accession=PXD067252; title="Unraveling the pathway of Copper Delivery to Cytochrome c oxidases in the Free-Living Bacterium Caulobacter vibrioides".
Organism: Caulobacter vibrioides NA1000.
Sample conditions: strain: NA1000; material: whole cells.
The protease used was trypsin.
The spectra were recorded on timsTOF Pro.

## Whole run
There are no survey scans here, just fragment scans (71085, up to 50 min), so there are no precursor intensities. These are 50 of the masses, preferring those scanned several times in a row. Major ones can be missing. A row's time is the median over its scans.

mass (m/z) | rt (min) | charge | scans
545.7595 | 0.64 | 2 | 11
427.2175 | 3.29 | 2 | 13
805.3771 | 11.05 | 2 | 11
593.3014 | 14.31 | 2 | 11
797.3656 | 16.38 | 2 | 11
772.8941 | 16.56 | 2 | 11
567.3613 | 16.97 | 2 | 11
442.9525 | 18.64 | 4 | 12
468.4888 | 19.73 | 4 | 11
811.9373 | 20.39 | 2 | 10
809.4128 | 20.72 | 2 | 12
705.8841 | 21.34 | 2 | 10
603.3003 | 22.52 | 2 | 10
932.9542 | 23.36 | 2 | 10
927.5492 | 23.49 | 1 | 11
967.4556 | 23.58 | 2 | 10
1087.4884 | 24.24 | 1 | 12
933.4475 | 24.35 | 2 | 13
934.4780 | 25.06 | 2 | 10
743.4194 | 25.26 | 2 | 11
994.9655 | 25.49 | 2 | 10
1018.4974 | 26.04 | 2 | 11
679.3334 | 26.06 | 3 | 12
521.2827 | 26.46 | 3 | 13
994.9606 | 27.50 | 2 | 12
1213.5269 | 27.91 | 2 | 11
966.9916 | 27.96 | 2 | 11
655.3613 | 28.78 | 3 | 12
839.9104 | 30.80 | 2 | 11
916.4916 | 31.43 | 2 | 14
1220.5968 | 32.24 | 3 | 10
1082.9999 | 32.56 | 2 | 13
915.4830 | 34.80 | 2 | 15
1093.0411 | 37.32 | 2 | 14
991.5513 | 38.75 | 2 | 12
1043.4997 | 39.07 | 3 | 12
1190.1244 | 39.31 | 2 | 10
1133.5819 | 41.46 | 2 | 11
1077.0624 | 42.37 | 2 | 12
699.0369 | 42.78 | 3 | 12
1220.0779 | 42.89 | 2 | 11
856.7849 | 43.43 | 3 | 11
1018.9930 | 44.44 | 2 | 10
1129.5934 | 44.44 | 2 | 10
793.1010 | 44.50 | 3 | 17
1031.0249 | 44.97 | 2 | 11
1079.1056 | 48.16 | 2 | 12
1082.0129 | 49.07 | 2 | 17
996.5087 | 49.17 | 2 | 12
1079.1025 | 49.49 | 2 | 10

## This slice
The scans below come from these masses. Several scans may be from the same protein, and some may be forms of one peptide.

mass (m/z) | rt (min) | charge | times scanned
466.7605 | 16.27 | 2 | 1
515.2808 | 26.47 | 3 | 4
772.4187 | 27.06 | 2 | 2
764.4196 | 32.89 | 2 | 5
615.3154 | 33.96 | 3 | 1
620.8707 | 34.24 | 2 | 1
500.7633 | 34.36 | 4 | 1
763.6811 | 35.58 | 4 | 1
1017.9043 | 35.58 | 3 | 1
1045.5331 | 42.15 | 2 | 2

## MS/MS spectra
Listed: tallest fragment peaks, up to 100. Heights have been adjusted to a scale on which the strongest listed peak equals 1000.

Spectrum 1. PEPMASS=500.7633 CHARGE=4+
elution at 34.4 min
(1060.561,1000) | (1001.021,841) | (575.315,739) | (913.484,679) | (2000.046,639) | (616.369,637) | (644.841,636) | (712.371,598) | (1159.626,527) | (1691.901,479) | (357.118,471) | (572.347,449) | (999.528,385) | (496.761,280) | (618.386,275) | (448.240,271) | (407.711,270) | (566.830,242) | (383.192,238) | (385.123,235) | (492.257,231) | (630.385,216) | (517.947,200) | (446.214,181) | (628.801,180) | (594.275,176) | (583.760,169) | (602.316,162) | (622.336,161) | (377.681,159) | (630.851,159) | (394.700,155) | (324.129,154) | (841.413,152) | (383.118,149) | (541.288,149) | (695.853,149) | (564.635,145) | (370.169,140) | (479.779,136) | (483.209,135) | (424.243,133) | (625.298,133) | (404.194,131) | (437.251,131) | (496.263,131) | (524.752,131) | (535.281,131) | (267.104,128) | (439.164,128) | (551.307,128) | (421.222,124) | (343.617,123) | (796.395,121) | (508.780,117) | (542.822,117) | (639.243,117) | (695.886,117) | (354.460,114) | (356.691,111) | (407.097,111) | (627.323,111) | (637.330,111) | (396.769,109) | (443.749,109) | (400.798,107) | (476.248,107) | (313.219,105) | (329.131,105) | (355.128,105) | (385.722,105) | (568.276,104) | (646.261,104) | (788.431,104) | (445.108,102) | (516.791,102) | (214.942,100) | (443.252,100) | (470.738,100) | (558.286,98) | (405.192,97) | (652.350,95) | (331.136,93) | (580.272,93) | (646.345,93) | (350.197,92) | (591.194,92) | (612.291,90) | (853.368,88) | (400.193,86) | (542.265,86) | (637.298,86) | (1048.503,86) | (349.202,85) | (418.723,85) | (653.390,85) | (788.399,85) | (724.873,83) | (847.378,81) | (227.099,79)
Best hit: RRDEAVSVFVEHGLTER 90%
Protein: Uncharacterized protein (CCNA_01260, A0A0H3C639)
Peak annotations: 324.129 -> EHG internal, 356.691 -> y6(2+), 407.711 -> b7(2+), 448.240 -> b8-H2O(2+), 470.738 -> y8(2+), 496.263 -> p-H2O(4+), 535.281 -> y9-H2O(2+), 558.286 -> y5-NH3, 575.315 -> y5, 637.330 -> y11(2+), 644.841 -> b11(2+), 712.371 -> y6, 796.395 -> b7-H2O, 841.413 -> y7, 913.484 -> b8, 1060.561 -> b9, 1159.626 -> b10

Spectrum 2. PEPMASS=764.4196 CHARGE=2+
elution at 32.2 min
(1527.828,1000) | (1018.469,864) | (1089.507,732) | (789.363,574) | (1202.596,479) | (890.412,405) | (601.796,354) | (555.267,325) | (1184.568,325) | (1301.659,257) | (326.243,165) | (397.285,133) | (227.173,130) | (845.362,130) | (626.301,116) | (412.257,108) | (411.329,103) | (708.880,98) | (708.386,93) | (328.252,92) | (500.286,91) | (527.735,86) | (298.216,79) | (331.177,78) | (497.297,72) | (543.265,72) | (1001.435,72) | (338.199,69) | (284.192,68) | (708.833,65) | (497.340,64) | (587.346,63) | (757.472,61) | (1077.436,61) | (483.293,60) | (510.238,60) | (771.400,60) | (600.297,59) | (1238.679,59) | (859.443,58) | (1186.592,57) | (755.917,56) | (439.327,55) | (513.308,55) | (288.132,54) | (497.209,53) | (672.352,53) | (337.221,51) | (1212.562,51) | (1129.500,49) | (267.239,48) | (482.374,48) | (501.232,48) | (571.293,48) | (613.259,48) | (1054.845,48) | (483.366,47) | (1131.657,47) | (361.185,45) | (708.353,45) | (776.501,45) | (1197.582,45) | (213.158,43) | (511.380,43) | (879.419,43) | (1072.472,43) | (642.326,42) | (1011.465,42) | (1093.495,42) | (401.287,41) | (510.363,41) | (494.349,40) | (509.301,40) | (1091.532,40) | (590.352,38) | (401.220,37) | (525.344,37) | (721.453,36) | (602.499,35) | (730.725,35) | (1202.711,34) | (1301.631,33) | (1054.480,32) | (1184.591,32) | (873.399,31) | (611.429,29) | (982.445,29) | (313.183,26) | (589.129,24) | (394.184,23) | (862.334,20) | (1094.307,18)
Best hit: LLVLAQTYAGHADR 99%
Protein: Uncharacterized protein (CCNA_01260, A0A0H3C639)
Peak annotations: 213.158 -> LV internal, 227.173 -> b2, 326.243 -> b3, 361.185 -> y3, 412.257 -> VLAQ internal, 439.327 -> b4, 501.232 -> y9-NH3(2+), 510.363 -> b5, 555.267 -> y5, 601.796 -> y11(2+), 626.301 -> y6, 642.326 -> y12-H2O(2+), 721.453 -> b7-H2O, 789.363 -> y7, 890.412 -> y8, 1001.435 -> y9-NH3, 1018.469 -> y9, 1072.472 -> y10-NH3, 1089.507 -> y10, 1184.591 -> y11-H2O, 1202.596 -> y11, 1238.679 -> b12, 1301.659 -> y12, 1527.828 -> p

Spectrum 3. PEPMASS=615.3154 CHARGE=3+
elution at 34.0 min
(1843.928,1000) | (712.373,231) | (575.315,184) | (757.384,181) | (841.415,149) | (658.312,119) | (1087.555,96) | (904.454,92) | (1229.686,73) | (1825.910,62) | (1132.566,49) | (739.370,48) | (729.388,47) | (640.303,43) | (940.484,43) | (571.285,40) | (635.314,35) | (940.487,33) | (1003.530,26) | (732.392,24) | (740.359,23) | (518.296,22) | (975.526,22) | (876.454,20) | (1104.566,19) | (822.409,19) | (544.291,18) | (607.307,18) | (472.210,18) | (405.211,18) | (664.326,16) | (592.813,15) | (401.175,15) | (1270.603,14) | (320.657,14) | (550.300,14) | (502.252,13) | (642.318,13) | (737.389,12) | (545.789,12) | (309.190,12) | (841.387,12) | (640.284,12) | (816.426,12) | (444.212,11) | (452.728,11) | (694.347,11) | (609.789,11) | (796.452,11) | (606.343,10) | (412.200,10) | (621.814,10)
Compared with scan 1, the neutral mass is about 156.10 Da lighter. Shared peaks include that scan's y5, y6 and y7. Moved by the same mass: scan 1's b8 to 757.384 (b7 here), b9 to 904.454 (b8 here), b10 to 1003.530 (b9 here).
Best hit: RDEAVSVFVEHGLTER 99%
Protein: Uncharacterized protein (CCNA_01260, A0A0H3C639)
Peak annotations: 320.657 -> b6-H2O(2+), 401.175 -> b3, 405.211 -> y3, 412.200 -> y7-H2O(2+), 444.212 -> b8-NH3(2+), 452.728 -> b8(2+), 472.210 -> b4, 518.296 -> y4, 544.291 -> y9(2+), 571.285 -> b5, 575.315 -> y5, 635.314 -> b11(2+), 640.303 -> b6-H2O, 658.312 -> b6, 712.373 -> y6, 729.388 -> a7, 739.370 -> b7-H2O, 740.359 -> b7-NH3, 757.384 -> b7, 841.415 -> y7, 876.454 -> a8, 904.454 -> b8, 940.484 -> y8, 975.526 -> a9, 1003.530 -> b9, 1087.555 -> y9, 1104.566 -> a10, 1132.566 -> b10, 1843.928 -> p

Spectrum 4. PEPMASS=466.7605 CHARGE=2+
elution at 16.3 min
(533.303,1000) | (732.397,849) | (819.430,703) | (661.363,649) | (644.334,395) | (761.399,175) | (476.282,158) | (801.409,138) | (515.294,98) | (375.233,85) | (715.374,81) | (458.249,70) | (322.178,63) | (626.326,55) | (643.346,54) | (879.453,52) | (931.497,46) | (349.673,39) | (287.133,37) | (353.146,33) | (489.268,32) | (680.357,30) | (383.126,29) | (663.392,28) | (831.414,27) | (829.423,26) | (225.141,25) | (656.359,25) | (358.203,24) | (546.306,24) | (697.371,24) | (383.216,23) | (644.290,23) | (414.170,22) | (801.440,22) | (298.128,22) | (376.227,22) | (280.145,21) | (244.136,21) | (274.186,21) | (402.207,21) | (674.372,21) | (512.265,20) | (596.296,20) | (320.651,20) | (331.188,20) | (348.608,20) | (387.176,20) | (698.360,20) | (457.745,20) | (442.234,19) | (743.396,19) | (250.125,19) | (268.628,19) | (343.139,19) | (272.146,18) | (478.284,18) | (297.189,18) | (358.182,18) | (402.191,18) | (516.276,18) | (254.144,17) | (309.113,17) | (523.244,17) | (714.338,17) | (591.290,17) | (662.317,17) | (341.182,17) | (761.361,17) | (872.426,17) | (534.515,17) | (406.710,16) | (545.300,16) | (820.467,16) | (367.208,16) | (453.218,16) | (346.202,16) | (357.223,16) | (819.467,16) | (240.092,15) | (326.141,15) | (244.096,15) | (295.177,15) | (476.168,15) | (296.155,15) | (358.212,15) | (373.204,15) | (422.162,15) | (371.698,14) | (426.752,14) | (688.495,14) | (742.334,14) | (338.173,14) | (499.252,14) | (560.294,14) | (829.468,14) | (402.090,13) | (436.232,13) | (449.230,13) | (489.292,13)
Best hit: LSAQGTTVR 99%
Protein: Guanine-hypoxanthine permease (CCNA_00186, A0A0H3C2Z3)
Peak annotations: 274.186 -> y2, 287.133 -> SAQ internal, 322.178 -> y6-H2O(2+), 331.188 -> y6(2+), 357.223 -> y3-H2O, 358.212 -> y3-NH3, 375.233 -> y3, 458.249 -> p-NH3(2+), 476.282 -> y4, 515.294 -> y5-H2O, 516.276 -> y5-NH3, 533.303 -> y5, 643.346 -> y6-H2O, 644.334 -> y6-NH3, 661.363 -> y6, 715.374 -> y7-NH3, 732.397 -> y7, 819.430 -> y8

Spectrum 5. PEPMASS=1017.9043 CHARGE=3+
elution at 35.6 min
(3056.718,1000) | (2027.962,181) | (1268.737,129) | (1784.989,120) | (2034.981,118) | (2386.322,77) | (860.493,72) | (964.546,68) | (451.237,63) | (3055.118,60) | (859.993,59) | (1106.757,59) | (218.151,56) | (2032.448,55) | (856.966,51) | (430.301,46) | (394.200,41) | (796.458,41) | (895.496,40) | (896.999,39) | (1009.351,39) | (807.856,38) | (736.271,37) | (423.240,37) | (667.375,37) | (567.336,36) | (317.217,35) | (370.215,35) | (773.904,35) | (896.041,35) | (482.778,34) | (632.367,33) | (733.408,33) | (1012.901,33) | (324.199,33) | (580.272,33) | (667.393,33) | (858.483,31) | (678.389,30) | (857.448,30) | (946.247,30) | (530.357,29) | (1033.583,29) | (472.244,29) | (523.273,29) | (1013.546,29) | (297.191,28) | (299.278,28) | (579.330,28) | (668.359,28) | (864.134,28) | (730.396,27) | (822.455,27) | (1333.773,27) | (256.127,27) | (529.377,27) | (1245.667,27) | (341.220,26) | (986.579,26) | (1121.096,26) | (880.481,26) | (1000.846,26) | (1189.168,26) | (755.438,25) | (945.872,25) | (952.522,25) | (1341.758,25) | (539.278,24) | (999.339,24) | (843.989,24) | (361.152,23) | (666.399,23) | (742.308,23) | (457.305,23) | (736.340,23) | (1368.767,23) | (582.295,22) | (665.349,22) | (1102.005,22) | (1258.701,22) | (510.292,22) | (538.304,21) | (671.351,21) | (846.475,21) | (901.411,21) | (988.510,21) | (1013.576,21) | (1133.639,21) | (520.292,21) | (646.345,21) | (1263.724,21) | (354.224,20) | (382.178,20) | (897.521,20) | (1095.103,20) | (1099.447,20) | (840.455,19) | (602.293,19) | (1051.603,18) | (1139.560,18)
Best hit: ALGGAPAKPTGLVEAPGGPAAPGKPMTQVLVAK 90%
Protein: Pilus assembly protein CpaB (cpaB, A0A0H3CC71)
Peak annotations: 218.151 -> y2, 317.217 -> y3, 370.215 -> b5, 430.301 -> y4, 520.292 -> b7-H2O, 529.377 -> y5, 538.304 -> b7, 567.336 -> b13(2+), 666.399 -> b8, 667.375 -> b15(2+), 846.475 -> b10-H2O, 856.966 -> b20(2+), 859.993 -> y18(2+), 860.493 -> y18(2+) iso1, 895.496 -> y19(2+), 986.579 -> y9, 1033.583 -> b24(2+), 1245.667 -> b14-NH3, 1268.737 -> y12, 1333.773 -> b15, 1341.758 -> y28(2+), 1368.767 -> y29-NH3(2+), 2386.322 -> y25

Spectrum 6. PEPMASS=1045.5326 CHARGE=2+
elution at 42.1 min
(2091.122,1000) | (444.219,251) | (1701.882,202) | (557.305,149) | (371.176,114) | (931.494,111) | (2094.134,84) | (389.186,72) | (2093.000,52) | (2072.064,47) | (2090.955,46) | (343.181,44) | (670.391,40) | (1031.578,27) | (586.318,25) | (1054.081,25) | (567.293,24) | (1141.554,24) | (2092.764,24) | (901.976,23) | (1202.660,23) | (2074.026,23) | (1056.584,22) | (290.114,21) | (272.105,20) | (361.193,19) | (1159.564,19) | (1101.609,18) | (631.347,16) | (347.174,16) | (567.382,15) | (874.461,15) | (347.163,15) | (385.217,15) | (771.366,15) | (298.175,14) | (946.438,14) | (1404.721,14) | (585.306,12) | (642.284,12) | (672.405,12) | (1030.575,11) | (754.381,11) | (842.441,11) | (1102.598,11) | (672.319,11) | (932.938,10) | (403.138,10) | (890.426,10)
Best hit: AMSVPVTSDTAVGGFILPGDR 99%
Protein: Pilus assembly protein CpaB (cpaB, A0A0H3CC71)
Peak annotations: 272.105 -> b3-H2O, 290.114 -> b3, 298.175 -> PVT internal, 347.163 -> y3, 361.193 -> a4, 371.176 -> b4-H2O, 389.186 -> b4, 444.219 -> y4, 557.305 -> y5, 567.293 -> b6-H2O, 585.306 -> b6, 670.391 -> y6, 842.441 -> y17-H2O(2+), 931.494 -> y9, 1030.575 -> y10, 1101.609 -> y11, 1141.554 -> b12-H2O, 1159.564 -> b12, 1202.660 -> y12, 1404.721 -> y14, 1701.882 -> y17

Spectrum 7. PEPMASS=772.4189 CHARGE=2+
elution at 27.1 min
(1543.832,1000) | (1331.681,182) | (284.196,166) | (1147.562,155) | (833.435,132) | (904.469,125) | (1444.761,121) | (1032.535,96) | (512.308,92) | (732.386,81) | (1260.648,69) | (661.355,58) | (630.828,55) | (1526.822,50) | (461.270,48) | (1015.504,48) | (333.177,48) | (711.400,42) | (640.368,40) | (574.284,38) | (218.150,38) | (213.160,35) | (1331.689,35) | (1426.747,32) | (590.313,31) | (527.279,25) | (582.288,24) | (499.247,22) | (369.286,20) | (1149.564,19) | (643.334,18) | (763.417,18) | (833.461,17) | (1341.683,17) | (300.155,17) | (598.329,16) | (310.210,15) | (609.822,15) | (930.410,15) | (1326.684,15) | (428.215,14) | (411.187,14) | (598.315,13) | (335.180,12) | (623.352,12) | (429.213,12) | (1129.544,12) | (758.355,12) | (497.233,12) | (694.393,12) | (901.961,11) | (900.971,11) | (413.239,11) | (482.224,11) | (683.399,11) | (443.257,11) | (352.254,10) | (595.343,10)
Best hit: VLALDQATAAEKDAK 99%
Protein: Pilus assembly protein CpaB (cpaB, A0A0H3CC71)
Peak annotations: 213.160 -> b2, 218.150 -> y2, 284.196 -> b3, 300.155 -> ALD internal, 333.177 -> y3, 413.239 -> LALD internal, 428.215 -> ALDQ internal, 443.257 -> y4-H2O, 461.270 -> y4, 512.308 -> b5, 574.284 -> y11(2+), 590.313 -> y5, 630.828 -> y12(2+), 640.368 -> b6, 643.334 -> y6-H2O, 661.355 -> y6, 711.400 -> b7, 732.386 -> y7, 763.417 -> p-H2O(2+), 833.435 -> y8, 904.469 -> y9, 1015.504 -> y10-NH3, 1032.535 -> y10, 1129.544 -> y11-H2O, 1147.562 -> y11, 1260.648 -> y12, 1326.684 -> b13, 1331.681 -> y13, 1426.747 -> y14-H2O, 1444.761 -> y14, 1543.832 -> p

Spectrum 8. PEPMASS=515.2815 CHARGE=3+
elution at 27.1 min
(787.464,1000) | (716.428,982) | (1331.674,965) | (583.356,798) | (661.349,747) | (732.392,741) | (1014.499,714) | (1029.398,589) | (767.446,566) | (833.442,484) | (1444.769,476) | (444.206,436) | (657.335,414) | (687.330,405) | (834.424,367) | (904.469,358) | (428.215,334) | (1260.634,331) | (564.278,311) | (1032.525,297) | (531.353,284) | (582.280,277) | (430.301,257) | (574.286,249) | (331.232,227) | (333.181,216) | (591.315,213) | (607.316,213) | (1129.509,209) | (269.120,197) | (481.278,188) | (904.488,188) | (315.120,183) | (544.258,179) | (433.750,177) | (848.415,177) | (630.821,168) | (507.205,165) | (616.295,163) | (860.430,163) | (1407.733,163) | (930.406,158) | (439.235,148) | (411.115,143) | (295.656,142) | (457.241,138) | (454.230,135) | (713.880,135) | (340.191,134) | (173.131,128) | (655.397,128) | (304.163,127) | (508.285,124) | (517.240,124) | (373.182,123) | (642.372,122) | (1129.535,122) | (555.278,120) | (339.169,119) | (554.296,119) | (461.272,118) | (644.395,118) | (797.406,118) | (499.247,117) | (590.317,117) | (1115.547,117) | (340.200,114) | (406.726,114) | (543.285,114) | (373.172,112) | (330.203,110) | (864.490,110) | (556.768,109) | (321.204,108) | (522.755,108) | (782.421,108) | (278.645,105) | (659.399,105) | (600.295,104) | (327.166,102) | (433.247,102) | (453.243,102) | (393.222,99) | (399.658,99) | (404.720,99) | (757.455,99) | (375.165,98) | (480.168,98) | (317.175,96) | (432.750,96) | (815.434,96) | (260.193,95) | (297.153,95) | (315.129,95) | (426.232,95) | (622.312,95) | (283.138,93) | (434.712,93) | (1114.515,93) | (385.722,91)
Same neutral mass as scan 7, in a different charge state and at about the same time. Shared peaks include scan 7's y8, y9, y10, y11(2+), y12, y12(2+), y13 and y14.
Best hit: VLALDQATAAEKDAK 99%
Protein: Pilus assembly protein CpaB (cpaB, A0A0H3CC71)
Peak annotations: 295.656 -> y5(2+), 315.129 -> DQA internal, 333.181 -> y3, 373.172 -> EKD internal, 428.215 -> ALDQ internal, 444.206 -> AEKD internal, 461.272 -> y4, 574.286 -> y11(2+), 590.317 -> y5, 622.312 -> y12-NH3(2+), 630.821 -> y12(2+), 657.335 -> y13-H2O(2+), 661.349 -> y6, 713.880 -> y14-H2O(2+), 732.392 -> y7, 815.434 -> y8-H2O, 833.442 -> y8, 904.469 -> y9, 1032.525 -> y10, 1129.535 -> y11-H2O, 1260.634 -> y12, 1331.674 -> y13, 1444.769 -> y14

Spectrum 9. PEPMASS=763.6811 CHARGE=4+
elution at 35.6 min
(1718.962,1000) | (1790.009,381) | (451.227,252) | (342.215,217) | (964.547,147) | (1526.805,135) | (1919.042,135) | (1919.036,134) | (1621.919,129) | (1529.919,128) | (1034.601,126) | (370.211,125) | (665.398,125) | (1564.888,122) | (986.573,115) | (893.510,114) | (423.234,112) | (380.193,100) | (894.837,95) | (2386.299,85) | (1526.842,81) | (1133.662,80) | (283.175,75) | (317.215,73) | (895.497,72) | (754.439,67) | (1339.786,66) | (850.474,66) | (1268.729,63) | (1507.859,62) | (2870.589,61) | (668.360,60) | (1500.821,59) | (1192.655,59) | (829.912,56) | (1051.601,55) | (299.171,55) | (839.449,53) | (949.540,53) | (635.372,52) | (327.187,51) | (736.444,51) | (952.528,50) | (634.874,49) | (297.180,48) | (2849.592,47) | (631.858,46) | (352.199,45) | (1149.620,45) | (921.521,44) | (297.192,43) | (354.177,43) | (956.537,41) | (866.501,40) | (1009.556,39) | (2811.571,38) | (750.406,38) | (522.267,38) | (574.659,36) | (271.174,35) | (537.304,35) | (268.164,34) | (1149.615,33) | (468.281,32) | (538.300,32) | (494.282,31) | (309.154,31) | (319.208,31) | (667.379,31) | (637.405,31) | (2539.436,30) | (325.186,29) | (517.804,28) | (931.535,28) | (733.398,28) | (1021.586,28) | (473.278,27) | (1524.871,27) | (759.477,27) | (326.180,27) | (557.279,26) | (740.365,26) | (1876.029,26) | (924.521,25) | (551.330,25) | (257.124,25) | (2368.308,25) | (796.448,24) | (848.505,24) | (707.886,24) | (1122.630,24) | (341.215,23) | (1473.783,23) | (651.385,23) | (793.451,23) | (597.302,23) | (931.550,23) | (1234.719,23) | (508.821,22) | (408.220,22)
The same neutral mass as scan 5, at another charge and at about the same time. Recurring here: scan 5's b5, b7, b15(2+), y3, y9, y12, y19(2+) and y25.
Best hit: ALGGAPAKPTGLVEAPGGPAAPGKPMTQVLVAK 99%
Protein: Pilus assembly protein CpaB (cpaB, A0A0H3CC71)
Peak annotations: 283.175 -> PGK internal, 297.192 -> PAK internal, 299.171 -> b4, 309.154 -> PGGP internal, 317.215 -> y3, 325.186 -> b8-NH3(2+), 341.215 -> QVL internal, 342.215 -> a5, 352.199 -> b5-H2O, 370.211 -> b5, 380.193 -> PGGPA internal, 451.227 -> PGGPAA internal, 468.281 -> PTGLV internal, 517.804 -> b12(2+), 538.300 -> b7, 557.279 -> PMTQV internal, 631.858 -> b14(2+), 634.874 -> y12(2+), 635.372 -> y12(2+) iso1, 667.379 -> b15(2+), 754.439 -> y15(2+), 894.837 -> y28(3+), 895.497 -> y19(2+), 921.521 -> b11, 956.537 -> y31(3+), 986.573 -> y9, 1009.556 -> y21(2+), 1034.601 -> b12, 1133.662 -> b13, 1268.729 -> y12, 1339.786 -> y13, 1507.859 -> y15, 1526.842 -> b18-H2O, 1564.888 -> y16, 1621.919 -> y17, 1718.962 -> y18, 1790.009 -> y19, 1919.042 -> y20, 2368.308 -> y25-H2O, 2386.299 -> y25, 2849.592 -> y31-H2O

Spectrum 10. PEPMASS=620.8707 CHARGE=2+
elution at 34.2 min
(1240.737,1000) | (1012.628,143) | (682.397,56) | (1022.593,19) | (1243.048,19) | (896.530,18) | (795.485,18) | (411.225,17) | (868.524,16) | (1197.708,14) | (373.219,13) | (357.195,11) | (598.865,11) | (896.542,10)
Best hit: LDVTLGLRPTR 60%
Protein: Uncharacterized protein (CCNA_01260, A0A0H3C639), if the peptide is right
Peak annotations: 373.219 -> y3, 411.225 -> b4-H2O, 682.397 -> y6-NH3, 795.485 -> y7-NH3, 868.524 -> b8, 896.530 -> y8-NH3, 1012.628 -> y9, 1240.737 -> p

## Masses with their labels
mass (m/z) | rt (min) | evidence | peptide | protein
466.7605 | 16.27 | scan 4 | LSAQGTTVR | Guanine-hypoxanthine permease (A0A0H3C2Z3)
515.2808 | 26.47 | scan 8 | VLALDQATAAEKDAK | cpaB
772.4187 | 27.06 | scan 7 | VLALDQATAAEKDAK | cpaB
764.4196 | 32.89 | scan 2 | LLVLAQTYAGHADR | Uncharacterized protein (A0A0H3C639)
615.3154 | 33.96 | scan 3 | RDEAVSVFVEHGLTER | Uncharacterized protein (A0A0H3C639)
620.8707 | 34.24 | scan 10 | LDVTLGLRPTR (uncertain) | Uncharacterized protein (A0A0H3C639), if the peptide is right
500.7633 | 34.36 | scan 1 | RRDEAVSVFVEHGLTER | Uncharacterized protein (A0A0H3C639)
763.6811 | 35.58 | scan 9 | ALGGAPAKPTGLVEAPGGPAAPGKPMTQVLVAK | cpaB
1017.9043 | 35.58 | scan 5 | ALGGAPAKPTGLVEAPGGPAAPGKPMTQVLVAK | cpaB
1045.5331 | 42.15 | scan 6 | AMSVPVTSDTAVGGFILPGDR | cpaB

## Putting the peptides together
- Scans 1, 2 and 3: 3 peptides of Uncharacterized protein (CCNA_01260, A0A0H3C639). These scans cover residues 53-69 and 186-199 of its 249 residues. Scan 10 may belong here too.
- Scans 5, 6, 7, 8 and 9: 3 peptides of Pilus assembly protein CpaB (cpaB, A0A0H3CC71). These scans cover residues 26-58, 162-182 and 213-227 of its 297 residues.